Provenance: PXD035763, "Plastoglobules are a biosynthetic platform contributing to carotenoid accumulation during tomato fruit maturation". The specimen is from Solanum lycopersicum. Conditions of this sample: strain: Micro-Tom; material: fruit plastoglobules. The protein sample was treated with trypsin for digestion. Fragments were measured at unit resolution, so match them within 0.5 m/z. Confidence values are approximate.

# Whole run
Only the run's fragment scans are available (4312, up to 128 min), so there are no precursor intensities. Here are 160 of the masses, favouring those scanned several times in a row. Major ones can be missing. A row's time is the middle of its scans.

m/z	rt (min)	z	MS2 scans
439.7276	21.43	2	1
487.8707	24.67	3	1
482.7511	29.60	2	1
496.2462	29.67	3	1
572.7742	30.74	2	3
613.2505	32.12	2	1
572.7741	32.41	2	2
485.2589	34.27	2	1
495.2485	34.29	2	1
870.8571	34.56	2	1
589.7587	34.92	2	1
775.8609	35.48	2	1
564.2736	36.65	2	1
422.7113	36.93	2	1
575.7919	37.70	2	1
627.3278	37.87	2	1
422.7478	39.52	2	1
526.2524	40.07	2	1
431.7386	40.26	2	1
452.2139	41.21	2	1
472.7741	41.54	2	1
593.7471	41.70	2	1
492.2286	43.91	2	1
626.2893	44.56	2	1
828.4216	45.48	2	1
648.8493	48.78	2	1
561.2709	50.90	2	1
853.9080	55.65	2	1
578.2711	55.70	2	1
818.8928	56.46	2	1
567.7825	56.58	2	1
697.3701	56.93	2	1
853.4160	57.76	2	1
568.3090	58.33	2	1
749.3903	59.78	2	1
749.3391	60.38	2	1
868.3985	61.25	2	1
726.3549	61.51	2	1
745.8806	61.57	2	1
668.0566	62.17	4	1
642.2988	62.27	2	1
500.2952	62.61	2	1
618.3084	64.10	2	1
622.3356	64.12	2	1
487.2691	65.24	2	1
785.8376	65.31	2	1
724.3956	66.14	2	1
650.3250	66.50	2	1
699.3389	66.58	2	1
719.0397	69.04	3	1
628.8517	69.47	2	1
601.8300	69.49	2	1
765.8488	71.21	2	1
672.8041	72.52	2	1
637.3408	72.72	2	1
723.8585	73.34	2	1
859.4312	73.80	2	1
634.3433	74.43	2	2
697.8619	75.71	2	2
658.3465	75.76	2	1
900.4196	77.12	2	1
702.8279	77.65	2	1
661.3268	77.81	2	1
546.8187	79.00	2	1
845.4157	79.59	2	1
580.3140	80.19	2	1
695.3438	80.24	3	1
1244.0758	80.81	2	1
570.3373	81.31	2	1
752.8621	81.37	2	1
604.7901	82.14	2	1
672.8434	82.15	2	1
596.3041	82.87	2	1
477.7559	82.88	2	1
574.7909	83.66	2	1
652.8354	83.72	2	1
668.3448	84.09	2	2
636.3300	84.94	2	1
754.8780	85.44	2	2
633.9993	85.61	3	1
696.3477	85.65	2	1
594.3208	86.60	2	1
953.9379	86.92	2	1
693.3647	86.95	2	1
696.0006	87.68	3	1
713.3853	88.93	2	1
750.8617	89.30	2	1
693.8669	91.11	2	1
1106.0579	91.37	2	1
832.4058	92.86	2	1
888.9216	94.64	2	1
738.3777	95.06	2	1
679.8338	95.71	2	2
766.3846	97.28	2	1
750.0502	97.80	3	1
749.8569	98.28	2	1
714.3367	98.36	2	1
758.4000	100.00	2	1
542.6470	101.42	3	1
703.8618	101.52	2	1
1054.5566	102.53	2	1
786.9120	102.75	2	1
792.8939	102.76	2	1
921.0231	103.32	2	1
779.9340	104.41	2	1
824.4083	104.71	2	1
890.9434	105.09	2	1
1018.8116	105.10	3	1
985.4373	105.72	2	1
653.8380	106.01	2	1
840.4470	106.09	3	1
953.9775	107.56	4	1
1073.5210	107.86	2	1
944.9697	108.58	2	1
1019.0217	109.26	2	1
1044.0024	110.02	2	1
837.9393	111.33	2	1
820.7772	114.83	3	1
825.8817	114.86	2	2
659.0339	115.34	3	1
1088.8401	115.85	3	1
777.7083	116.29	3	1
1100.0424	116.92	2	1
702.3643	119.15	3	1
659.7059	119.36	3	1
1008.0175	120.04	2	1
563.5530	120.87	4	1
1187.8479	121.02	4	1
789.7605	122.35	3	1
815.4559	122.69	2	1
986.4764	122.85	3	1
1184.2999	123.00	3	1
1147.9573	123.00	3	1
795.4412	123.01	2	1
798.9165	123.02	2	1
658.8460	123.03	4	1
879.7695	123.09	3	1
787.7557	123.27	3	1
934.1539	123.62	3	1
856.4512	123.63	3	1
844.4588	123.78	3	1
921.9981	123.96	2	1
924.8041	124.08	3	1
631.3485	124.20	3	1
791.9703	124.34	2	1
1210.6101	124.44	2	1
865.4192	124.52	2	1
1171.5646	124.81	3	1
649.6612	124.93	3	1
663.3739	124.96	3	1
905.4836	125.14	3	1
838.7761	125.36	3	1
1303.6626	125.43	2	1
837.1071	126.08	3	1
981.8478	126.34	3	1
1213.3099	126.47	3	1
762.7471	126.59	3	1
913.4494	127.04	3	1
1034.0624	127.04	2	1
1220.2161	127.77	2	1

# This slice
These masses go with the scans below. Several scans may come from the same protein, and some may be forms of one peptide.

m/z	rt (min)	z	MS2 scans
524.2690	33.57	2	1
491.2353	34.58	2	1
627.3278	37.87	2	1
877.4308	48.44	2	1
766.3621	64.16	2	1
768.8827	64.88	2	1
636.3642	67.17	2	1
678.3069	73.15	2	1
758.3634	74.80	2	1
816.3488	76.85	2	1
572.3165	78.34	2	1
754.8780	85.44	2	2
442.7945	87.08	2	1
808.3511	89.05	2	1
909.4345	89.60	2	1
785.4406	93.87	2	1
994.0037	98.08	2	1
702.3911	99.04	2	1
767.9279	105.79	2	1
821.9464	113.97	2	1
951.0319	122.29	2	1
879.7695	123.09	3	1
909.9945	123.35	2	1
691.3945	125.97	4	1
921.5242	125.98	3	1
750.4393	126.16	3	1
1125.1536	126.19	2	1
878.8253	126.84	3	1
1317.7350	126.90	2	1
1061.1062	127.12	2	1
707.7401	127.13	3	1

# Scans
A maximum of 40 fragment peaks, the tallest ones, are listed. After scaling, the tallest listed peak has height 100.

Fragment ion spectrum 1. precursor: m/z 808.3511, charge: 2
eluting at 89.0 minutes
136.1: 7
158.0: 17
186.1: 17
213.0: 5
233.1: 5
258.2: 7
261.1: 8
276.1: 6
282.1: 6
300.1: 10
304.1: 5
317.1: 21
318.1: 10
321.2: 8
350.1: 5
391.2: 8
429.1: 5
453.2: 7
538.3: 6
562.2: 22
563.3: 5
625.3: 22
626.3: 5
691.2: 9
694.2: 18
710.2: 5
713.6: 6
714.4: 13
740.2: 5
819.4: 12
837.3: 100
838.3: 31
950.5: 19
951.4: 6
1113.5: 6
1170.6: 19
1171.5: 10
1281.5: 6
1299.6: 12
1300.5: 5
Ions assigned: 276.1 -> y2 +EK, 391.2 -> y3 +D, 538.3 -> y4 +F, 625.3 -> y5 +S, 740.2 -> y6 +D, 837.3 -> y7 +P, 950.5 -> y8 +I, 1113.5 -> y9 +Y, 1170.6 -> y10 +G, 1299.6 -> y11 +E, 186.1 -> b2 +NA, 317.1 -> b3 +M, 258.2 -> y2-H2O, 819.4 -> y7-H2O, 1281.5 -> y11-H2O, 300.1 -> b3-NH3, 429.1 -> b4-NH3, 158.0 -> a2, 136.1 -> imm Y, 626.3 -> y5 isotope, 838.3 -> y7 isotope, 951.4 -> y8 isotope, 1171.5 -> y10 isotope, 1300.5 -> y11 isotope
Proposed peptide: NAMEGYIPDSFDEK (prob. 0.99)

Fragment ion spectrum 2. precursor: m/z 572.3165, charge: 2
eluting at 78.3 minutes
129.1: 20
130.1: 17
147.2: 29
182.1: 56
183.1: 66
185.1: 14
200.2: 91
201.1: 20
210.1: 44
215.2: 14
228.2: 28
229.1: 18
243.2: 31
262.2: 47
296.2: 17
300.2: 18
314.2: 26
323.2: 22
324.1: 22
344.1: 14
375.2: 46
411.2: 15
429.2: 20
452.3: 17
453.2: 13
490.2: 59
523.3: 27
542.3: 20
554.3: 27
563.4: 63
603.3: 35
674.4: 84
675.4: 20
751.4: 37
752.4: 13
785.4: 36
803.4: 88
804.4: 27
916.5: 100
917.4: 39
Ions assigned: 147.2 -> y1 +K, 262.2 -> y2 +D, 375.2 -> y3 +L, 490.2 -> y4 +D, 603.3 -> y5 +I, 674.4 -> y6 +A, 803.4 -> y7 +E, 916.5 -> y8 +I, 228.2 -> b2 +QV, 129.1 -> y1-H2O, 210.1 -> b2-H2O, 323.2 -> b3-H2O, 324.1 -> b3-NH3, 452.3 -> b4-H2O, 523.3 -> b5-H2O, 751.4 -> b7-H2O, 200.2 -> a2, 563.4 -> prec-H2O++, 675.4 -> y6 isotope, 804.4 -> y7 isotope, 917.4 -> y8 isotope
Proposed peptide: QVIEAIDLDK (prob. 0.99)

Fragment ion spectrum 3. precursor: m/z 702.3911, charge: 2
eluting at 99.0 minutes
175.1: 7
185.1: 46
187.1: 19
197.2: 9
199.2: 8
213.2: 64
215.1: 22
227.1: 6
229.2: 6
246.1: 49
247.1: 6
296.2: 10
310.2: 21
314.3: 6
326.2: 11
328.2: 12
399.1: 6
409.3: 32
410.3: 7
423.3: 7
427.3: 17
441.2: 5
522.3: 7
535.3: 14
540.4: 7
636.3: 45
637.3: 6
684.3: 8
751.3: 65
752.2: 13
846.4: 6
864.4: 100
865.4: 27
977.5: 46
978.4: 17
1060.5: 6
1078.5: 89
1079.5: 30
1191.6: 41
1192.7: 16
Ions assigned: 175.1 -> y1 +R, 246.1 -> y2 +A, 535.3 -> y5 +SSD, 636.3 -> y6 +T, 751.3 -> y7 +D, 864.4 -> y8 +L, 977.5 -> y9 +I, 1078.5 -> y10 +T, 1191.6 -> y11 +I, 213.2 -> b2 +VL, 326.2 -> b3 +I, 427.3 -> b4 +T, 540.4 -> b5 +I, 229.2 -> y2-NH3, 846.4 -> y8-H2O, 1060.5 -> y10-H2O, 409.3 -> b4-H2O, 522.3 -> b5-H2O, 185.1 -> a2, 399.1 -> a4, 410.3 -> b4-H2O isotope, 637.3 -> y6 isotope, 752.2 -> y7 isotope, 865.4 -> y8 isotope, 978.4 -> y9 isotope, 1079.5 -> y10 isotope, 1192.7 -> y11 isotope
Proposed peptide: VLITILDTSSDAR (prob. 0.99)

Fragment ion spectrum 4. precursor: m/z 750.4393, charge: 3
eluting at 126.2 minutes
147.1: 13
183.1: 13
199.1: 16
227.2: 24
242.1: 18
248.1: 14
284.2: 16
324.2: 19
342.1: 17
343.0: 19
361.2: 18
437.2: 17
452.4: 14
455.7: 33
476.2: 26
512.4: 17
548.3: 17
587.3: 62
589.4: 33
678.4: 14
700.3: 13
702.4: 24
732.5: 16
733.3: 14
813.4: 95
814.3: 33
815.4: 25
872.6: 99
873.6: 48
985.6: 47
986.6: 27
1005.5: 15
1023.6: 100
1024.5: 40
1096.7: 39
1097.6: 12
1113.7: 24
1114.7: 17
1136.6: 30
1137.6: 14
Ions assigned: 147.1 -> y1 +K, 248.1 -> y2 +T, 361.2 -> y3 +L, 476.2 -> y4 +D, 589.4 -> y5 +L, 702.4 -> y6 +L, 872.6 -> y8 +GL, 437.2 -> y8++, 985.6 -> y9 +L, 1113.7 -> y10 +Q, 587.3 -> b5, 813.4 -> b7 +PE, 455.7 -> b8++ +P, 1023.6 -> b9 +L, 512.4 -> b9++, 1136.6 -> b10 +I, 548.3 -> y10-H2O++, 342.1 -> b3-NH3, 1005.5 -> b9-H2O, 814.3 -> b7 isotope, 873.6 -> y8 isotope, 986.6 -> y9 isotope, 1024.5 -> b9 isotope, 1114.7 -> y10 isotope, 1137.6 -> b10 isotope
Proposed peptide: KTEDIPEPLIQLGLLLDLTK (prob. 0.99)

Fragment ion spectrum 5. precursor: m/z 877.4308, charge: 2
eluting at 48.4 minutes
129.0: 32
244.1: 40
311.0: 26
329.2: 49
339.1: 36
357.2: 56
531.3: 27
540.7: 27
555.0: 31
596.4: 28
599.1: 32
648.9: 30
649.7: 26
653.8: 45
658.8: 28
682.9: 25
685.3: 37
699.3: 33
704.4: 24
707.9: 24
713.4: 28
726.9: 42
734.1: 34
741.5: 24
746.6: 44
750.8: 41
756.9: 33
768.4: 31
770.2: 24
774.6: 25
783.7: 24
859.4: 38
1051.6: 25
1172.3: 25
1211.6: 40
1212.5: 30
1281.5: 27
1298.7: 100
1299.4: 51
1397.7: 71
Ions assigned: 531.3 -> y5, 774.6 -> y7 +NE, 1051.6 -> y9 +NY, 1211.6 -> y10 +C[Carbamidomethyl], 1298.7 -> y11 +S, 1397.7 -> y12 +V, 699.3 -> y12++, 244.1 -> b3 +VGS, 357.2 -> b4 +I, 1281.5 -> y11-NH3, 339.1 -> b4-H2O, 685.3 -> b7-H2O, 329.2 -> a4, 129.0 -> a2 or y1-H2O, 1212.5 -> y10 isotope
Proposed peptide: VGSIVSC[Carbamidomethyl]NYNEAGQKK (prob. 0.90)

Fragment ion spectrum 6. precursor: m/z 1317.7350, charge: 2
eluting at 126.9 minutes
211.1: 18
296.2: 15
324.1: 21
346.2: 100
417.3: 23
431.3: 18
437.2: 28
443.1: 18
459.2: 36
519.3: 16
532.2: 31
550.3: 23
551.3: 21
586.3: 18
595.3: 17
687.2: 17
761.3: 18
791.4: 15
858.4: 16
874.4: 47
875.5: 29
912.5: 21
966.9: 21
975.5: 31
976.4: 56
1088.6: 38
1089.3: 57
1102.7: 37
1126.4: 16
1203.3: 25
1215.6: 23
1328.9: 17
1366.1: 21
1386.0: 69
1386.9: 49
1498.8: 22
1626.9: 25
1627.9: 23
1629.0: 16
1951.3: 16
Ions assigned: 417.3 -> y3 +IER, 532.2 -> y4 +D, 761.3 -> y6 +TK, 874.4 -> y7 +L, 1102.7 -> y9 +LD, 1215.6 -> y10 +L, 1328.9 -> y11 +L, 1386.0 -> y12 +G, 1498.8 -> y13 +L, 1626.9 -> y14 +Q, 975.5 -> y17++ +PLI, 1088.6 -> y19++ +PE, 346.2 -> b3 +TED, 459.2 -> b4 +I, 431.3 -> a4, 875.5 -> y7 isotope, 1386.9 -> y12 isotope
Proposed peptide: TEDIPEPLIQLGLLLDLTKDIER (prob. 0.99)

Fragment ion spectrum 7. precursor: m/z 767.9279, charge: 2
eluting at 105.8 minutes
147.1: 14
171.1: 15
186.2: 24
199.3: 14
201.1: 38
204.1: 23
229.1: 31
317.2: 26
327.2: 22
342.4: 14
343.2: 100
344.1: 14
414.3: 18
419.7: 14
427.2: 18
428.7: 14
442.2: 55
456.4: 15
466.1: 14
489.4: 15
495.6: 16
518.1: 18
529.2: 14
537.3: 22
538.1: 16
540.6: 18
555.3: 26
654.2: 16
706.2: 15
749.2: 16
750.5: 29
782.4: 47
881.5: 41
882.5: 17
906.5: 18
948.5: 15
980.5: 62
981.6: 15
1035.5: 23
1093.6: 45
Ions assigned: 147.1 -> y1 +K, 204.1 -> y2 +G, 317.2 -> y3 +I, 782.4 -> y8, 881.5 -> y9 +V, 980.5 -> y10 +V, 1093.6 -> y11 +L, 229.1 -> b2 +DI, 343.2 -> b3 +N, 442.2 -> b4 +V, 555.3 -> b5 +L, 186.2 -> y2-H2O, 201.1 -> a2, 414.3 -> a4, 537.3 -> y5 or b5-H2O, 654.2 -> b6 or y13++, 882.5 -> y9 isotope, 981.6 -> y10 isotope
Proposed peptide: DINVLVVGSTGYIGK (prob. 0.99)

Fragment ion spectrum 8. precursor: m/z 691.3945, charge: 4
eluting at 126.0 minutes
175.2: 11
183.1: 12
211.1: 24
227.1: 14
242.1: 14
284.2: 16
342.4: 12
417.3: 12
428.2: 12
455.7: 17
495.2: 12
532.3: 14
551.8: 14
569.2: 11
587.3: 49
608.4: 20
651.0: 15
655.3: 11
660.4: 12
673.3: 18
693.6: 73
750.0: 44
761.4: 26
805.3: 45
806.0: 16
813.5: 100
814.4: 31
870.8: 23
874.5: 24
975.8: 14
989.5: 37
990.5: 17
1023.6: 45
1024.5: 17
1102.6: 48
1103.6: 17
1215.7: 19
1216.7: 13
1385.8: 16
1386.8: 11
Relative to scan 6, the neutral mass is about 128.09 Da heavier. Recurring here: scan 6's y3, y4, y6, y7, y9, y10, y12 and y17++. Moved by the same mass: that scan's b4 to 587.3 (b5 here).
Ions assigned: 175.2 -> y1 +R, 417.3 -> y3 +IE, 532.3 -> y4 +D, 660.4 -> y5 +K, 761.4 -> y6 +T, 874.5 -> y7 +L, 989.5 -> y8 +D, 495.2 -> y8++, 1102.6 -> y9 +L, 551.8 -> y9++, 1215.7 -> y10 +L, 608.4 -> y10++, 1385.8 -> y12 +GL, 693.6 -> y12++, 750.0 -> y13++ +L, 870.8 -> y15++ +IQ, 975.8 -> y17++ +PL, 651.0 -> y17+++, 587.3 -> b5, 813.5 -> b7 +PE, 455.7 -> b8++ +P, 1023.6 -> b9 +L, 569.2 -> b5-H2O or b10++, 814.4 -> b7 isotope, 990.5 -> y8 isotope, 1024.5 -> b9 isotope, 1103.6 -> y9 isotope, 1216.7 -> y10 isotope, 1386.8 -> y12 isotope
Proposed peptide: KTEDIPEPLIQLGLLLDLTKDIER (prob. 0.99)

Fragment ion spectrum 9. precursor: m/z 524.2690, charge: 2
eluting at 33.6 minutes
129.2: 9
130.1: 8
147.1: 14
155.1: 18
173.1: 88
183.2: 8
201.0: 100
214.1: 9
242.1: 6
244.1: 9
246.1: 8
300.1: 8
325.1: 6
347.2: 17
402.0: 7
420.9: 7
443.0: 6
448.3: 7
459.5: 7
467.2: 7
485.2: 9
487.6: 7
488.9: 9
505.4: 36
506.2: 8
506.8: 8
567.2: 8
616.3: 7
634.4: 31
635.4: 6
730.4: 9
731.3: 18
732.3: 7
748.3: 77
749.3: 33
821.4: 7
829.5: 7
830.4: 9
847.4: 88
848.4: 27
Ions assigned: 147.1 -> y1 +K, 246.1 -> y2 +V, 347.2 -> y3 +T, 448.3 -> y4 +T, 505.4 -> y5 +G, 634.4 -> y6 +E, 748.3 -> y7 +N, 847.4 -> y8 +V, 488.9 -> y9++ +E, 201.0 -> b2 +AE, 300.1 -> b3 +V, 129.2 -> y1-H2O, 244.1 -> y5-H2O++, 616.3 -> y6-H2O, 730.4 -> y7-H2O, 731.3 -> y7-NH3, 829.5 -> y8-H2O, 830.4 -> y8-NH3, 183.2 -> b2-H2O, 173.1 -> a2, 506.2 -> y5 isotope, 635.4 -> y6 isotope, 732.3 -> y7-NH3 isotope, 749.3 -> y7 isotope, 848.4 -> y8 isotope
Proposed peptide: AEVNEGTTVK (prob. 0.99)

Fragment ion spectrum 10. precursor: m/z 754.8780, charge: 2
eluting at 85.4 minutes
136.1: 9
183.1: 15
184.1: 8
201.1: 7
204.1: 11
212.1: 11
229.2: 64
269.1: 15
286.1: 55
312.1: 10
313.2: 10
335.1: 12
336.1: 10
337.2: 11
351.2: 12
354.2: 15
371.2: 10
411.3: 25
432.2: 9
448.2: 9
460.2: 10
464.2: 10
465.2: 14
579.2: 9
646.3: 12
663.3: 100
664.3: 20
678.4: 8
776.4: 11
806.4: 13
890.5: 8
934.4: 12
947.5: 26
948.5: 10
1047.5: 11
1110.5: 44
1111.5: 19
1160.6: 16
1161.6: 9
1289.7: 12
Ions assigned: 204.1 -> y2 +GK, 351.2 -> y3 +F, 465.2 -> y4 +N, 663.3 -> y6 +PT, 776.4 -> y7 +I, 890.5 -> y8 +N, 947.5 -> y9 +G, 1110.5 -> y10 +Y, 229.2 -> b2 +NN, 286.1 -> b3 +G, 448.2 -> y4-NH3, 646.3 -> y6-NH3, 212.1 -> b2-NH3, 269.1 -> b3-NH3, 201.1 -> a2, 371.2 -> a4, 136.1 -> imm Y, 664.3 -> y6 isotope, 948.5 -> y9 isotope, 1111.5 -> y10 isotope
Proposed peptide: NNGIYGNIPTNFGK (prob. 0.99)

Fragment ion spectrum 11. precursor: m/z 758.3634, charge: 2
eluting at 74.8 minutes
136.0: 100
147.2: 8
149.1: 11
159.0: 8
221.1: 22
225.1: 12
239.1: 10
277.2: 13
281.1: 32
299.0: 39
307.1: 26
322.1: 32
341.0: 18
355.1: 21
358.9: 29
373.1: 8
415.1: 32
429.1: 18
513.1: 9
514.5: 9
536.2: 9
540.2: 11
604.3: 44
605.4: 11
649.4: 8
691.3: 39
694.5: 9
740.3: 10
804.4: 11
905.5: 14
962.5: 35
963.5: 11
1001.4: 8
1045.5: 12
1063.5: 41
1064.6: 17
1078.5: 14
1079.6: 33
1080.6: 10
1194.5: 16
Ions assigned: 147.2 -> y1 +K, 307.1 -> y2 +C[Carbamidomethyl], 604.3 -> y5 +PSI, 691.3 -> y6 +S, 804.4 -> y7 +I, 905.5 -> y8 +T, 962.5 -> y9 +G, 1063.5 -> y10 +T, 1194.5 -> y11 +M, 159.0 -> b2 +TG, 322.1 -> b3 +Y, 1045.5 -> y10-H2O, 536.2 -> b5-H2O, 1078.5 -> b11-H2O, 136.0 -> imm Y, 605.4 -> y5 isotope, 963.5 -> y9 isotope, 1064.6 -> y10 isotope
Proposed peptide: TGYMTGTISPSIC[Carbamidomethyl]K (prob. 0.99)

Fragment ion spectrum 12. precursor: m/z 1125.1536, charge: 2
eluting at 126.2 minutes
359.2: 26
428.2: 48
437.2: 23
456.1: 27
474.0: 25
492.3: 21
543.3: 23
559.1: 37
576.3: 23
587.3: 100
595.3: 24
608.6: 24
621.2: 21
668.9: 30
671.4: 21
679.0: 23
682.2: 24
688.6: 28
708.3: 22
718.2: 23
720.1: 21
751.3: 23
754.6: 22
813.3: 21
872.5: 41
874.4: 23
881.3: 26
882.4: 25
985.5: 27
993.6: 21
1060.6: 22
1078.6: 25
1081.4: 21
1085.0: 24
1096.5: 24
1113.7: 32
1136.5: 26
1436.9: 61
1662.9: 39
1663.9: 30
Same neutral mass as scan 4, at another charge and at about the same time. Recurring here: that scan's b5, b7, b10, y8, y9 and y10.
Ions assigned: 872.5 -> y8, 985.5 -> y9 +L, 1113.7 -> y10 +Q, 1436.9 -> y13 +PLI, 1662.9 -> y15 +PE, 359.2 -> b3 +KTE, 587.3 -> b5 +DI, 813.3 -> b7 +PE, 1136.5 -> b10 +PLI, 456.1 -> b4-H2O, 1663.9 -> y15 isotope
Proposed peptide: KTEDIPEPLIQLGLLLDLTK (prob. 0.90)

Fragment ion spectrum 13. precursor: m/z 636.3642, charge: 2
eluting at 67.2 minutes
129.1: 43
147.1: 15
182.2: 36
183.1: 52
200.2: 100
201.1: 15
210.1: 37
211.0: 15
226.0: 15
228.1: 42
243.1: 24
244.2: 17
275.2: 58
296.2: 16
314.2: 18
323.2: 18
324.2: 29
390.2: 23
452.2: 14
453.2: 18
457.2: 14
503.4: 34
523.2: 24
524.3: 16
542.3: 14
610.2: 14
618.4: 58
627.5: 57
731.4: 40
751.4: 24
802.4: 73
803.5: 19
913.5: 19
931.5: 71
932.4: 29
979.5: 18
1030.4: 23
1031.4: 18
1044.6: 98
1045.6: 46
Relative to scan 2, the neutral mass is about 128.10 Da heavier. The peaks in common include scan 2's b2 and y1. Shifted by that mass: scan 2's y2 to 390.2 (y3 here), y3 to 503.4 (y4 here), y4 to 618.4 (y5 here), y5 to 731.4 (y6 here), y6 to 802.4 (y7 here).
Ions assigned: 147.1 -> y1 +K, 275.2 -> y2 +K, 390.2 -> y3 +D, 503.4 -> y4 +L, 618.4 -> y5 +D, 731.4 -> y6 +I, 802.4 -> y7 +A, 931.5 -> y8 +E, 1044.6 -> y9 +I, 228.1 -> b2 +QV, 129.1 -> y1-H2O, 913.5 -> y8-H2O, 457.2 -> y8-H2O++, 210.1 -> b2-H2O, 323.2 -> b3-H2O, 324.2 -> b3-NH3, 452.2 -> b4-H2O, 453.2 -> b4-NH3, 751.4 -> b7-H2O, 979.5 -> b9-H2O, 200.2 -> a2, 523.2 -> b5-H2O or y9++, 627.5 -> prec-H2O++, 803.5 -> y7 isotope, 932.4 -> y8 isotope, 1045.6 -> y9 isotope
Proposed peptide: QVIEAIDLDKK (prob. 0.99)

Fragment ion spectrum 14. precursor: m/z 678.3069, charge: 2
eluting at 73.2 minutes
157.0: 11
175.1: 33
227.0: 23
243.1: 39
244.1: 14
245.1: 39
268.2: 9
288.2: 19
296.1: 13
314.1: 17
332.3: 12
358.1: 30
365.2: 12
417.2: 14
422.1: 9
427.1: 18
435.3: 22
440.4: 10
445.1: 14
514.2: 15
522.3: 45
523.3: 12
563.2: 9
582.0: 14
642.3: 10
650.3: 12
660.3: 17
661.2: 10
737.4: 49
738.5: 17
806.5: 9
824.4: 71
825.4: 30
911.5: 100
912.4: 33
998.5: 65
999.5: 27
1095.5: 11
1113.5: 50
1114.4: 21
Ions assigned: 175.1 -> y1 +R, 288.2 -> y2 +L, 435.3 -> y3 +F, 522.3 -> y4 +S, 650.3 -> y5 +Q, 737.4 -> y6 +S, 824.4 -> y7 +S, 911.5 -> y8 +S, 998.5 -> y9 +S, 1113.5 -> y10 +D, 243.1 -> b2 +[Acetyl]-AE, 358.1 -> b3 +D, 445.1 -> b4 +S, 157.0 -> y1-H2O, 1095.5 -> y10-H2O, 427.1 -> b4-H2O, 514.2 -> b5-H2O, 417.2 -> a4, 523.3 -> y4 isotope, 738.5 -> y6 isotope, 825.4 -> y7 isotope, 912.4 -> y8 isotope, 999.5 -> y9 isotope, 1114.4 -> y10 isotope
Proposed peptide: [Acetyl]-AEDSSSSQSFLR (prob. 0.99)

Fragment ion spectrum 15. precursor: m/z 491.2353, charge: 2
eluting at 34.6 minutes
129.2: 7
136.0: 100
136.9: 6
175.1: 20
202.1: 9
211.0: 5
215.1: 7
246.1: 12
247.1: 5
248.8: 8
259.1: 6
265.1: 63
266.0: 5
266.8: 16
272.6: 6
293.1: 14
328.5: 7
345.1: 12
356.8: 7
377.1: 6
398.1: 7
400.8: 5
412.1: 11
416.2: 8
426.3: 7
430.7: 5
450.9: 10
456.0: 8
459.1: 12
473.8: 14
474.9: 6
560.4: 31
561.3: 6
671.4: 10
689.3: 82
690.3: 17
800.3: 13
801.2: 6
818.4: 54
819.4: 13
Ions assigned: 175.1 -> y1 +R, 246.1 -> y2 +A, 560.4 -> y5 +TNV, 689.3 -> y6 +E, 818.4 -> y7 +E, 293.1 -> b2 +YE, 671.4 -> y6-H2O, 800.3 -> y7-H2O, 400.8 -> y7-H2O++, 265.1 -> a2, 345.1 -> y3 or y6++, 561.3 -> y5 isotope, 690.3 -> y6 isotope, 801.2 -> y7-H2O isotope, 819.4 -> y7 isotope
Proposed peptide: YEETNVAR (prob. 0.99)

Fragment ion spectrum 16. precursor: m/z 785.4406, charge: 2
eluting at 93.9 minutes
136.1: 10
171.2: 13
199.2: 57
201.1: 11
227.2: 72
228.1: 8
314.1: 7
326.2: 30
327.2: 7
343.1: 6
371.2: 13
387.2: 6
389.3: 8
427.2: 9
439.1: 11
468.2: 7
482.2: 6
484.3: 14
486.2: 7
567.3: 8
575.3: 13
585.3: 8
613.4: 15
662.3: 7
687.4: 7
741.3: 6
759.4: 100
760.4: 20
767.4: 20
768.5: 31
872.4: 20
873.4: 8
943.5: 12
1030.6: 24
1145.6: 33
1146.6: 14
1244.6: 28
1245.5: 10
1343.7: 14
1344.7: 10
Ions assigned: 389.3 -> y3 +LEK, 575.3 -> y5 +GE, 662.3 -> y6 +S, 759.4 -> y7 +P, 872.4 -> y8 +L, 943.5 -> y9 +A, 1030.6 -> y10 +S, 1145.6 -> y11 +D, 1244.6 -> y12 +V, 1343.7 -> y13 +V, 227.2 -> b2 +II, 326.2 -> b3 +V, 741.3 -> y7-H2O, 199.2 -> a2, 371.2 -> y3-H2O or y7-H2O++, 760.4 -> y7 isotope, 873.4 -> y8 isotope, 1146.6 -> y11 isotope, 1245.5 -> y12 isotope, 1344.7 -> y13 isotope
Proposed peptide: IIVVDSALPSGELEK (prob. 0.99)

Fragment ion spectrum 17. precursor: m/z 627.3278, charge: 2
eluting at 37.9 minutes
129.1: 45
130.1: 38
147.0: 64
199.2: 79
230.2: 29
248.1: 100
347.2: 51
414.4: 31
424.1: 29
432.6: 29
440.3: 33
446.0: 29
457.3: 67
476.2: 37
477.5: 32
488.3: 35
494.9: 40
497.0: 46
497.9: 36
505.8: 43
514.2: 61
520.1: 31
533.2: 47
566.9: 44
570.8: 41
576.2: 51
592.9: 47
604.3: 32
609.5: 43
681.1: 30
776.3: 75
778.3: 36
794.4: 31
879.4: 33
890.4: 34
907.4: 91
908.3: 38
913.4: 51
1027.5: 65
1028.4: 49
Ions assigned: 147.0 -> y1 +K, 248.1 -> y2 +T, 347.2 -> y3 +V, 476.2 -> y4 +E, 776.3 -> y7 +DNA, 913.4 -> y8 +H, 457.3 -> y8++, 1027.5 -> y9 +N, 514.2 -> y9++, 570.8 -> y10++ +L, 778.3 -> b7, 907.4 -> b8 +E, 129.1 -> y1-H2O, 230.2 -> y2-H2O, 199.2 -> a2, 908.3 -> b8 isotope, 1028.4 -> y9 isotope
Proposed peptide: LLNHDNAEVTK (prob. 0.99)

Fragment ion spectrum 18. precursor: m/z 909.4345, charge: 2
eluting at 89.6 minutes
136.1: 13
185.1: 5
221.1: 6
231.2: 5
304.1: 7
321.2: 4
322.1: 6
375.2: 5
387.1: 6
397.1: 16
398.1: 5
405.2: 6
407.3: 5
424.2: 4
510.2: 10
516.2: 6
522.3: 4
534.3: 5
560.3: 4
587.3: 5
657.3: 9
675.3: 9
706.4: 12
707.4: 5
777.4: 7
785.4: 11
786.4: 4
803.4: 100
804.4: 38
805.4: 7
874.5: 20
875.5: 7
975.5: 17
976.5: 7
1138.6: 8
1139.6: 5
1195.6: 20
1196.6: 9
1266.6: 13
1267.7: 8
Ions assigned: 407.3 -> y3 +LFK, 522.3 -> y4 +D, 706.4 -> y6 +PS, 803.4 -> y7 +P, 874.5 -> y8 +A, 975.5 -> y9 +T, 1138.6 -> y10 +Y, 1195.6 -> y11 +G, 1266.6 -> y12 +A, 221.1 -> b2 +YG, 322.1 -> b3 +T, 785.4 -> y7-H2O, 304.1 -> b3-H2O, 405.2 -> b4-H2O, 534.3 -> b5-H2O, 707.4 -> y6 isotope, 804.4 -> y7 isotope, 875.5 -> y8 isotope, 976.5 -> y9 isotope, 1139.6 -> y10 isotope, 1196.6 -> y11 isotope, 1267.7 -> y12 isotope
Proposed peptide: YGTTEAGYTAPPSDLFK (prob. 0.99)

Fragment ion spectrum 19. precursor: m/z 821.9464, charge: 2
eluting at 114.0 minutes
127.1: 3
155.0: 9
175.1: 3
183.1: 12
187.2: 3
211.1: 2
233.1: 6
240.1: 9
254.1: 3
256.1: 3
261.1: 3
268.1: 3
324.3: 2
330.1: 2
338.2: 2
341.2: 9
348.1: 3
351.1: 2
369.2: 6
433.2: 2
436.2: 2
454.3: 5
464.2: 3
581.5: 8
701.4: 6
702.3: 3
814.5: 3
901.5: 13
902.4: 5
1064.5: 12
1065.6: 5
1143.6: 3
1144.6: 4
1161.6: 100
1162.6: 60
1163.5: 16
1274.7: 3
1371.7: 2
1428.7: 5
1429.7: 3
Ions assigned: 175.1 -> y1 +R, 338.2 -> y2 +Y, 701.4 -> y5 +SYI, 814.5 -> y6 +I, 901.5 -> y7 +S, 1064.5 -> y8 +Y, 1161.6 -> y9 +P, 581.5 -> y9++, 1274.7 -> y10 +I, 1371.7 -> y11 +P, 1428.7 -> y12 +G, 369.2 -> b4, 433.2 -> y3-H2O, 1143.6 -> y9-H2O, 1144.6 -> y9-NH3, 254.1 -> b3-H2O, 351.1 -> b4-H2O, 464.2 -> b5-H2O, 187.2 -> a2, 341.2 -> a4, 454.3 -> a5, 702.3 -> y5 isotope, 902.4 -> y7 isotope, 1065.6 -> y8 isotope, 1162.6 -> y9 isotope, 1429.7 -> y12 isotope
Proposed peptide: LTGPIPYSISYIYR (prob. 0.99)

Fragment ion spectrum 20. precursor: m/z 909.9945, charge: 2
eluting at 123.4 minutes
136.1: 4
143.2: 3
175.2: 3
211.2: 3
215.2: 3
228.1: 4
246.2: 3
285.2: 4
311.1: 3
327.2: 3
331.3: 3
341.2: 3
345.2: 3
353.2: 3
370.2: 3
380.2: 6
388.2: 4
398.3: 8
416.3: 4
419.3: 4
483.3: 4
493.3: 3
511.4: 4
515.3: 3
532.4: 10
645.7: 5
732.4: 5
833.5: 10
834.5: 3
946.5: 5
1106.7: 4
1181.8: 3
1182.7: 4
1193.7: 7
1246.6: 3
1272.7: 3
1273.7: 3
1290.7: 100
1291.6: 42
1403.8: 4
Ions assigned: 175.2 -> y1 +R, 532.4 -> y4 +PFL, 732.4 -> y6 +SL, 833.5 -> y7 +T, 946.5 -> y8 +I, 1106.7 -> y9 +C[Carbamidomethyl], 1193.7 -> y10 +S, 1290.7 -> y11 +P, 1403.8 -> y12 +I, 416.3 -> b5, 515.3 -> y4-NH3, 1272.7 -> y11-H2O, 311.1 -> b4-H2O, 398.3 -> b5-H2O, 511.4 -> b6-H2O, 143.2 -> a2, 388.2 -> a5, 834.5 -> y7 isotope, 1291.6 -> y11 isotope
Proposed peptide: GITGSIPSC[Carbamidomethyl]ITSLPFLR (prob. 0.98)

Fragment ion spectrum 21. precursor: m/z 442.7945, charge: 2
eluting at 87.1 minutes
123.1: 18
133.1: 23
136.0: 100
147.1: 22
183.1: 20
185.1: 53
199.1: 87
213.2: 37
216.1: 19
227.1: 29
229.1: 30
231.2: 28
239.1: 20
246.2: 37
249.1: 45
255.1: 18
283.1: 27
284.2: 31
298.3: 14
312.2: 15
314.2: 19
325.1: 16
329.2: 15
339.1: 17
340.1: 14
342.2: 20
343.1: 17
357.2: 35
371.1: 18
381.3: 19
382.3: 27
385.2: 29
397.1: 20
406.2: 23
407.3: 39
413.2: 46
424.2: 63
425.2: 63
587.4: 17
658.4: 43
Ions assigned: 147.1 -> y1 +K, 246.2 -> y2 +V, 587.4 -> y5 +LVE, 658.4 -> y6 +A, 227.1 -> b2 +LI, 298.3 -> b3 +A, 199.1 -> a2
Proposed peptide: LIALVEVK (prob. 0.95)

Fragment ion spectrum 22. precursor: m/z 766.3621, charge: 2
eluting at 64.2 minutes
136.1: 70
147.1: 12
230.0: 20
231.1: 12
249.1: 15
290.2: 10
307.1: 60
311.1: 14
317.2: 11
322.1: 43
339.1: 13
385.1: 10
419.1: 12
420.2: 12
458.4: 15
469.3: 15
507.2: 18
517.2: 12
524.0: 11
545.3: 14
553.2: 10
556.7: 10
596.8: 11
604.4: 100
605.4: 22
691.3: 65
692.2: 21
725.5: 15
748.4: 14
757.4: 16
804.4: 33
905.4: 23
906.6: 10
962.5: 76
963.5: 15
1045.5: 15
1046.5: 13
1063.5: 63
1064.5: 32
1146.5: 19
Compared with scan 11, the neutral mass is about 16.00 Da heavier. Recurring here: scan 11's y1, y2, y5, y6, y7, y8, y9 and y10.
Ions assigned: 147.1 -> y1 +K, 307.1 -> y2 +C[Carbamidomethyl], 420.2 -> y3 +I, 507.2 -> y4 +S, 604.4 -> y5 +P, 691.3 -> y6 +S, 804.4 -> y7 +I, 905.4 -> y8 +T, 962.5 -> y9 +G, 1063.5 -> y10 +T, 322.1 -> b3 +TGY, 1045.5 -> y10-H2O, 596.8 -> y11-H2O++, 553.2 -> b5-NH3, 757.4 -> prec-H2O++, 136.1 -> imm Y, 605.4 -> y5 isotope, 692.2 -> y6 isotope, 906.6 -> y8 isotope, 963.5 -> y9 isotope, 1064.5 -> y10 isotope
Proposed peptide: TGYM[Oxidation]TGTISPSIC[Carbamidomethyl]K (prob. 0.99)

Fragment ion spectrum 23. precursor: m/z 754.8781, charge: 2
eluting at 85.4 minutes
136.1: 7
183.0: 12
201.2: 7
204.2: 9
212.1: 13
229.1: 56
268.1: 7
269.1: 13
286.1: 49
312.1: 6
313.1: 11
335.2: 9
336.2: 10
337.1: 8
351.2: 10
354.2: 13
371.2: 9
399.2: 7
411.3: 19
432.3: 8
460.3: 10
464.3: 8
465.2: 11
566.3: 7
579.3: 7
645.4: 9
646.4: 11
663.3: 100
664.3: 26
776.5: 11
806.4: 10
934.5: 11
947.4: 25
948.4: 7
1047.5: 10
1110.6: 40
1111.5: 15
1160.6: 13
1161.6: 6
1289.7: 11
Same precursor as scan 10 and at about the same time. Shared peaks include scan 10's b3, y2, y3, y4, y6, y7, y9 and y10.
Ions assigned: 204.2 -> y2 +GK, 351.2 -> y3 +F, 465.2 -> y4 +N, 566.3 -> y5 +T, 663.3 -> y6 +P, 776.5 -> y7 +I, 947.4 -> y9 +GN, 1110.6 -> y10 +Y, 229.1 -> b2 +NN, 286.1 -> b3 +G, 399.2 -> b4 +I, 645.4 -> y6-H2O, 212.1 -> b2-NH3, 268.1 -> b3-H2O, 269.1 -> b3-NH3, 201.2 -> a2, 371.2 -> a4, 136.1 -> imm Y, 664.3 -> y6 isotope, 948.4 -> y9 isotope, 1111.5 -> y10 isotope
Proposed peptide: NNGIYGNIPTNFGK (prob. 0.99)

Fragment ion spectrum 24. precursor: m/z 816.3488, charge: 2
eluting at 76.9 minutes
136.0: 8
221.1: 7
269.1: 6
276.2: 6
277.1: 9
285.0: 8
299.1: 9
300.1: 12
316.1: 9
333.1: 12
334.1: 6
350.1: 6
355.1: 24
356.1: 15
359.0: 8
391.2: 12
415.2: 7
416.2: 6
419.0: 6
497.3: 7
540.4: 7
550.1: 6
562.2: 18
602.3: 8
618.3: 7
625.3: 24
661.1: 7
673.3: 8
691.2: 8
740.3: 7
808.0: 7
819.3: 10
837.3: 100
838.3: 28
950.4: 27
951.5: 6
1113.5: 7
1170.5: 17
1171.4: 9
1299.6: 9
Compared with scan 1, the neutral mass is about 16.00 Da heavier. Shared peaks include that scan's y3, y5, y6, y7, y8, y9, y10 and y11. Moved by the same mass: that scan's b3 to 333.1.
Ions assigned: 276.2 -> y2 +EK, 391.2 -> y3 +D, 625.3 -> y5 +SF, 740.3 -> y6 +D, 837.3 -> y7 +P, 419.0 -> y7++, 950.4 -> y8 +I, 1113.5 -> y9 +Y, 1170.5 -> y10 +G, 1299.6 -> y11 +E, 333.1 -> b3 +NAM[Oxidation], 819.3 -> y7-H2O, 316.1 -> b3-NH3, 136.0 -> imm Y, 838.3 -> y7 isotope, 951.5 -> y8 isotope, 1171.4 -> y10 isotope
Proposed peptide: NAM[Oxidation]EGYIPDSFDEK (prob. 0.99)

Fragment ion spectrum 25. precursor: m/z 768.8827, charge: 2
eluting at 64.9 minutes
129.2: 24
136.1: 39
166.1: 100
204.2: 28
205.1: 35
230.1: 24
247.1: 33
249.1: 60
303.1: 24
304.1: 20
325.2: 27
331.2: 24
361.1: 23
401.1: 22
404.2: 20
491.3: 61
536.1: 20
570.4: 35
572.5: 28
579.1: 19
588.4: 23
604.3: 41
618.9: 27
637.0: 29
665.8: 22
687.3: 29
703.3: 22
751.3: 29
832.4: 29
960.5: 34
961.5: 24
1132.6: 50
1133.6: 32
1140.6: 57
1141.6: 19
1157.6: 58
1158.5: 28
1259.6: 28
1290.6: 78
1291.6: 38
Ions assigned: 204.2 -> y2 +GK, 303.1 -> y3 +V, 404.2 -> y4 +T, 491.3 -> y5 +S, 604.3 -> y6 +I, 703.3 -> y7 +V, 832.4 -> y8 +E, 960.5 -> y10 +GA, 1132.6 -> y12 +GD, 1290.6 -> y14 +GT, 247.1 -> b2 +VM[Oxidation], 304.1 -> b3 +G, 129.2 -> y1-H2O, 637.0 -> y14-H2O++, 687.3 -> b8-H2O, 961.5 -> y10 isotope, 1133.6 -> y12 isotope, 1291.6 -> y14 isotope
Proposed peptide: VM[Oxidation]GTGDGAEVISTVGK (prob. 0.99)

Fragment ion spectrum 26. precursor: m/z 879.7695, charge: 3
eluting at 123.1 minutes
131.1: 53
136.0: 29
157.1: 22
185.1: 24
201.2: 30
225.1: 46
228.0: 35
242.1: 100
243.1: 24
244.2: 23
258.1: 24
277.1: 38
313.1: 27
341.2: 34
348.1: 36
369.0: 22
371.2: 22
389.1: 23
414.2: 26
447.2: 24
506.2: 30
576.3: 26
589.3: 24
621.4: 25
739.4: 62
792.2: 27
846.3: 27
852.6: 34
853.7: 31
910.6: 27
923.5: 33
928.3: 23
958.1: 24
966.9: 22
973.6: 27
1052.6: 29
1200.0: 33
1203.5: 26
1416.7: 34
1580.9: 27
Ions assigned: 576.3 -> y5, 739.4 -> y6 +Y, 852.6 -> y7 +I, 923.5 -> y8 +A, 1052.6 -> y9 +E, 1416.7 -> y12 +GC[Carbamidomethyl]F, 242.1 -> b2 +IQ, 341.2 -> b3 +V, 225.1 -> b2-NH3, 1203.5 -> b10-H2O, 313.1 -> a3, 589.3 -> a5, 966.9 -> y16-NH3++ or y16-H2O++, 136.0 -> imm Y
Proposed peptide: IQVFEALQEYGC[Carbamidomethyl]FEAIYDKVSK (prob. 0.90)

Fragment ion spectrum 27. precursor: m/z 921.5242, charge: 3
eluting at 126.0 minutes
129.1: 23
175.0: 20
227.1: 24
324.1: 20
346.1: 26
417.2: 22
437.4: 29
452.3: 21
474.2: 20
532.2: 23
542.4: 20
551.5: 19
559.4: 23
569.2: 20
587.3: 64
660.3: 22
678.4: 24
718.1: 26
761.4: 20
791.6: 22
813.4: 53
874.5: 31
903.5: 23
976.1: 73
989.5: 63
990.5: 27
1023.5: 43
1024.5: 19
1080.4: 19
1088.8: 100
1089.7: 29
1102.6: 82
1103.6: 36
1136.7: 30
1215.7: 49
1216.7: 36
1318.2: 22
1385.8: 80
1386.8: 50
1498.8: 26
The same neutral mass as scan 8, at another charge and at about the same time. The peaks in common include that scan's y4, y5, y6, y7, y8, y9, y10 and y12.
Ions assigned: 175.0 -> y1 +R, 417.2 -> y3 +IE, 532.2 -> y4 +D, 660.3 -> y5 +K, 761.4 -> y6 +T, 874.5 -> y7 +L, 989.5 -> y8 +D, 1102.6 -> y9 +L, 1215.7 -> y10 +L, 1385.8 -> y12 +GL, 1498.8 -> y13 +L, 1088.8 -> y19++, 1318.2 -> y23++, 474.2 -> b4, 587.3 -> b5 +I, 813.4 -> b7 +PE, 1023.5 -> b9 +PL, 718.1 -> b13++, 559.4 -> a5, 569.2 -> b10++ or b5-H2O, 990.5 -> y8 isotope, 1024.5 -> b9 isotope, 1103.6 -> y9 isotope, 1216.7 -> y10 isotope, 1386.8 -> y12 isotope
Proposed peptide: KTEDIPEPLIQLGLLLDLTKDIER (prob. 0.99)

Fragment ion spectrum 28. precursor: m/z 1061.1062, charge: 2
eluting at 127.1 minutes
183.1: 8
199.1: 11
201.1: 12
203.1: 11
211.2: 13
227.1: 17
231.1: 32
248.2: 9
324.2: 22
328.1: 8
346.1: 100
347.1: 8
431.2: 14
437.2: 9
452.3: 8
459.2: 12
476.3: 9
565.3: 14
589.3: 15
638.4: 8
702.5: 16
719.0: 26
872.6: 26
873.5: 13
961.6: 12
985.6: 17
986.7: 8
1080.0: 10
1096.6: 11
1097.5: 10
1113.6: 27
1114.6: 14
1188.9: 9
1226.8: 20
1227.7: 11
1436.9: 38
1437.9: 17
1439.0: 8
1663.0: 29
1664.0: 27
Against scan 12, the neutral mass is about 128.09 Da lighter. Recurring here: scan 12's y8, y9, y10, y13 and y15. Moved by the same mass: scan 12's b3 to 231.1 (b2 here), b5 to 459.2 (b4 here).
Ions assigned: 248.2 -> y2 +TK, 476.3 -> y4 +DL, 589.3 -> y5 +L, 702.5 -> y6 +L, 872.6 -> y8 +GL, 985.6 -> y9 +L, 1113.6 -> y10 +Q, 1226.8 -> y11 +I, 1436.9 -> y13 +PL, 719.0 -> y13++, 1663.0 -> y15 +PE, 231.1 -> b2 +TE, 346.1 -> b3 +D, 459.2 -> b4 +I, 1096.6 -> y10-NH3, 328.1 -> b3-H2O, 203.1 -> a2, 431.2 -> a4, 873.5 -> y8 isotope, 986.7 -> y9 isotope, 1114.6 -> y10 isotope, 1227.7 -> y11 isotope, 1437.9 -> y13 isotope, 1664.0 -> y15 isotope
Proposed peptide: TEDIPEPLIQLGLLLDLTK (prob. 0.99)

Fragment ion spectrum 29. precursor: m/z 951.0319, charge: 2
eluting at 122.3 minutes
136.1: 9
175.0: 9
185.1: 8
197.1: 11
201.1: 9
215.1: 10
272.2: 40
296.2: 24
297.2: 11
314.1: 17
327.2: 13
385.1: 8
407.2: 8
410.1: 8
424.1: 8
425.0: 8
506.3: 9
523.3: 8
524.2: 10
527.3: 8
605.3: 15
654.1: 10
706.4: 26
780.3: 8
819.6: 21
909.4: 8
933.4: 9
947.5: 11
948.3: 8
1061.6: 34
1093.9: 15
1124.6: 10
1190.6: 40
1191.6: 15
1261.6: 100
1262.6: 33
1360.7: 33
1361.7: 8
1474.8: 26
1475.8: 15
Ions assigned: 175.0 -> y1 +R, 272.2 -> y2 +P, 385.1 -> y3 +I, 605.3 -> y5 +GY, 706.4 -> y6 +T, 819.6 -> y7 +L, 947.5 -> y8 +Q, 1061.6 -> y9 +N, 1190.6 -> y10 +E, 1261.6 -> y11 +A, 1360.7 -> y12 +V, 1474.8 -> y13 +N, 215.1 -> b2 +LT, 314.1 -> b3 +V, 197.1 -> b2-H2O, 296.2 -> b3-H2O, 523.3 -> b5-H2O, 524.2 -> b5-NH3, 136.1 -> imm Y, 1191.6 -> y10 isotope, 1262.6 -> y11 isotope, 1361.7 -> y12 isotope, 1475.8 -> y13 isotope
Proposed peptide: LTVLNVAENQLTGYIPR (prob. 0.99)

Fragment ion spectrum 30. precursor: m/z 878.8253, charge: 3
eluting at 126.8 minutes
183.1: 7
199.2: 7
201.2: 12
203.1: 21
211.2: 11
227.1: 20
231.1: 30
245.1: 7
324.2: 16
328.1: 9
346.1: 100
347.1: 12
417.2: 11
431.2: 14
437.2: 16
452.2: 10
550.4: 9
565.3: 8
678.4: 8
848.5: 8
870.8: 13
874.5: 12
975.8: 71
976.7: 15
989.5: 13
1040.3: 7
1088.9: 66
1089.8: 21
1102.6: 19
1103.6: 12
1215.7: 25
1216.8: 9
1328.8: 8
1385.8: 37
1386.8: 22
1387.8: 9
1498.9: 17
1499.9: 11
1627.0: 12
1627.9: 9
Same neutral mass as scan 6, in a different charge state and at about the same time. Recurring here: scan 6's y9, y10, y11, y12, y13, y14, y17++ and y19++.
Ions assigned: 417.2 -> y3 +IER, 874.5 -> y7, 989.5 -> y8 +D, 1102.6 -> y9 +L, 1215.7 -> y10 +L, 1328.8 -> y11 +L, 1385.8 -> y12 +G, 1498.9 -> y13 +L, 1627.0 -> y14 +Q, 870.8 -> y15++ +I, 975.8 -> y17++ +PL, 1040.3 -> y18++ +E, 1088.9 -> y19++ +P, 231.1 -> b2 +TE, 346.1 -> b3 +D, 328.1 -> b3-H2O, 203.1 -> a2, 431.2 -> a4, 1103.6 -> y9 isotope, 1216.8 -> y10 isotope, 1386.8 -> y12 isotope, 1499.9 -> y13 isotope, 1627.9 -> y14 isotope
Proposed peptide: TEDIPEPLIQLGLLLDLTKDIER (prob. 0.99)

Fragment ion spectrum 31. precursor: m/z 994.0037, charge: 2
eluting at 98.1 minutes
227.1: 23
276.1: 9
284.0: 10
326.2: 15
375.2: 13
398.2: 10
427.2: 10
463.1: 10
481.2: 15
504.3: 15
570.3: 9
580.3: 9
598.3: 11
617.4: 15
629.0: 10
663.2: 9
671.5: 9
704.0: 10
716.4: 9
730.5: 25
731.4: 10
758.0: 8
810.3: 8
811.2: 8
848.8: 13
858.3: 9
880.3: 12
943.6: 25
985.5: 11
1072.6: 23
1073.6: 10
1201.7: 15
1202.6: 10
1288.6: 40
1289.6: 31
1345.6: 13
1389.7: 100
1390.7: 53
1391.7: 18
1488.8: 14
Ions assigned: 276.1 -> y2 +TR, 375.2 -> y3 +V, 504.3 -> y4 +E, 617.4 -> y5 +I, 730.5 -> y6 +I, 1072.6 -> y9 +ENV, 1201.7 -> y10 +E, 1288.6 -> y11 +S, 1389.7 -> y12 +T, 1488.8 -> y13 +V, 598.3 -> b7, 481.2 -> b6-H2O, 580.3 -> b7-H2O, 570.3 -> a7, 943.6 -> y8 or y18++, 731.4 -> y6 isotope, 1073.6 -> y9 isotope, 1202.6 -> y10 isotope, 1289.6 -> y11 isotope, 1390.7 -> y12 isotope
Proposed peptide: TGGGPEVTSEENVIIEVTR (prob. 0.99)

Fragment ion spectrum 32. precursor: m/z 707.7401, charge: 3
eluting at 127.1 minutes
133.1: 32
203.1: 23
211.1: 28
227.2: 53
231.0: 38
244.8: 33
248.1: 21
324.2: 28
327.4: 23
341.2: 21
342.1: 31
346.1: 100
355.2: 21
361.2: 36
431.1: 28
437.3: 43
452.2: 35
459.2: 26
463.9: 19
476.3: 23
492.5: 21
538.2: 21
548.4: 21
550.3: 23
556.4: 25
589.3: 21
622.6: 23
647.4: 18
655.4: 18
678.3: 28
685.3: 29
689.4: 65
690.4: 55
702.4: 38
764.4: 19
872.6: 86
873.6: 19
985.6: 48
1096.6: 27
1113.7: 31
The same neutral mass as scan 28, at another charge and at about the same time. Recurring here: scan 28's b4, y2, y4, y5, y6, y8, y9 and y10.
Ions assigned: 248.1 -> y2 +TK, 361.2 -> y3 +L, 476.3 -> y4 +D, 589.3 -> y5 +L, 702.4 -> y6 +L, 872.6 -> y8 +GL, 985.6 -> y9 +L, 1113.7 -> y10 +Q, 231.0 -> b2 +TE, 346.1 -> b3 +D, 459.2 -> b4 +I, 556.4 -> b5 +P, 685.3 -> b6 +E, 1096.6 -> y10-NH3, 548.4 -> y10-H2O++, 538.2 -> b5-H2O, 764.4 -> b7-H2O, 203.1 -> a2, 431.1 -> a4, 873.6 -> y8 isotope
Proposed peptide: TEDIPEPLIQLGLLLDLTK (prob. 0.99)

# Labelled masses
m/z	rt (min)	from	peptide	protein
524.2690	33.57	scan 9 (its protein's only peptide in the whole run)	AEVNEGTTVK	rpl22 (rests on one peptide)
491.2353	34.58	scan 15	YEETNVAR	G-patch domain-containing protein (A0A3Q7H6T8)
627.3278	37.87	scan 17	LLNHDNAEVTK	V-type proton ATPase subunit H (A0A3Q7HZQ4)
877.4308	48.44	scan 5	VGSIVSC[Carbamidomethyl]NYNEAGQKK	Bet v I/Major latex protein domain-containing protein (A0A3Q7FZ65)
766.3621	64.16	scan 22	TGYM[Oxidation]TGTISPSIC[Carbamidomethyl]K	Leucine-rich repeat-containing N-terminal plant-type domain-containing protein (A0A3Q7JMX3)
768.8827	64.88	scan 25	VM[Oxidation]GTGDGAEVISTVGK	G-patch domain-containing protein (A0A3Q7H6T8)
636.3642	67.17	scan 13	QVIEAIDLDKK	Bet v I/Major latex protein domain-containing protein (A0A3Q7FZ65)
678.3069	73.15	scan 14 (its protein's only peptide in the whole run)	[Acetyl]-AEDSSSSQSFLR	Succinate dehydrogenase subunit 6, mitochondrial (A0A3Q7HVT7) (rests on one peptide)
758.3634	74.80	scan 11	TGYMTGTISPSIC[Carbamidomethyl]K	Leucine-rich repeat-containing N-terminal plant-type domain-containing protein (A0A3Q7JMX3)
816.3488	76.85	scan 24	NAM[Oxidation]EGYIPDSFDEK	Leucine-rich repeat-containing N-terminal plant-type domain-containing protein (A0A3Q7JMX3)
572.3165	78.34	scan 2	QVIEAIDLDK	Bet v I/Major latex protein domain-containing protein (A0A3Q7FZ65)
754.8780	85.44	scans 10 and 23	NNGIYGNIPTNFGK	Leucine-rich repeat-containing N-terminal plant-type domain-containing protein (A0A3Q7JMX3)
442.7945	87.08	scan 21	LIALVEVK	Bet v I/Major latex protein domain-containing protein (A0A3Q7FZ65)
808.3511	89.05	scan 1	NAMEGYIPDSFDEK	Leucine-rich repeat-containing N-terminal plant-type domain-containing protein (A0A3Q7JMX3)
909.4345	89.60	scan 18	YGTTEAGYTAPPSDLFK	23DOX
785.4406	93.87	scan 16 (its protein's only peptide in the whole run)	IIVVDSALPSGELEK	PLDa1 (rests on one peptide)
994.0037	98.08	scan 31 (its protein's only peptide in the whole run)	TGGGPEVTSEENVIIEVTR	Uncharacterized protein (A0A3Q7GWI7) (rests on one peptide)
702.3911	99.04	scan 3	VLITILDTSSDAR	V-type proton ATPase subunit H (A0A3Q7HZQ4)
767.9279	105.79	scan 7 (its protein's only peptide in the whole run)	DINVLVVGSTGYIGK	Divinyl chlorophyllide a 8-vinyl-reductase, chloroplastic (A0A3Q7EGF4) (rests on one peptide)
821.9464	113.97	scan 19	LTGPIPYSISYIYR	Leucine-rich repeat-containing N-terminal plant-type domain-containing protein (A0A3Q7JMX3)
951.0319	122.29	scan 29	LTVLNVAENQLTGYIPR	Leucine-rich repeat-containing N-terminal plant-type domain-containing protein (A0A3Q7JMX3)
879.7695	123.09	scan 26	IQVFEALQEYGC[Carbamidomethyl]FEAIYDKVSK	23DOX
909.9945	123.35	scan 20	GITGSIPSC[Carbamidomethyl]ITSLPFLR	Leucine-rich repeat-containing N-terminal plant-type domain-containing protein (A0A3Q7JMX3)
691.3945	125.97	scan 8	KTEDIPEPLIQLGLLLDLTKDIER	Bet v I/Major latex protein domain-containing protein (A0A3Q7FZ65)
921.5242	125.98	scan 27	KTEDIPEPLIQLGLLLDLTKDIER	Bet v I/Major latex protein domain-containing protein (A0A3Q7FZ65)
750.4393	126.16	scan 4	KTEDIPEPLIQLGLLLDLTK	Bet v I/Major latex protein domain-containing protein (A0A3Q7FZ65)
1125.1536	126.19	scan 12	KTEDIPEPLIQLGLLLDLTK	Bet v I/Major latex protein domain-containing protein (A0A3Q7FZ65)
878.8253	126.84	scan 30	TEDIPEPLIQLGLLLDLTKDIER	Bet v I/Major latex protein domain-containing protein (A0A3Q7FZ65)
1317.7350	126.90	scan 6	TEDIPEPLIQLGLLLDLTKDIER	Bet v I/Major latex protein domain-containing protein (A0A3Q7FZ65)
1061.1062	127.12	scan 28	TEDIPEPLIQLGLLLDLTK	Bet v I/Major latex protein domain-containing protein (A0A3Q7FZ65)
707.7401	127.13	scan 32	TEDIPEPLIQLGLLLDLTK	Bet v I/Major latex protein domain-containing protein (A0A3Q7FZ65)

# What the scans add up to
- Scans 1, 10, 11, 19, 20, 22, 23, 24 and 29: 6 peptides of Leucine-rich repeat-containing N-terminal plant-type domain-containing protein (A0A3Q7JMX3). These scans cover residues 88-101, 115-131, 154-170, 185-198, 212-225 and 281-294 of its 364 residues.
- Scans 2, 4, 5, 6, 8, 12, 13, 21, 27, 28, 30 and 32: 8 peptides of Bet v I/Major latex protein domain-containing protein (LOC101264312, A0A3Q7FZ65). These scans cover residues 7-14, 52-67, 71-81 and 119-142 of its 147 residues.
- Scans 3 and 17: 2 peptides of V-type proton ATPase subunit H (A0A3Q7HZQ4). These scans cover residues 395-407 and 442-452 of its 473 residues.
- Scans 15 and 25: 2 peptides of G-patch domain-containing protein (A0A3Q7H6T8). These scans cover residues 1044-1067 of its 1523 residues.
- Scans 18 and 26: 2 peptides of 2-oxoglutarate-dependent dioxygenase DAO (23DOX, A0A6F8PJG0). These scans cover residues 32-53 and 300-316 of its 321 residues.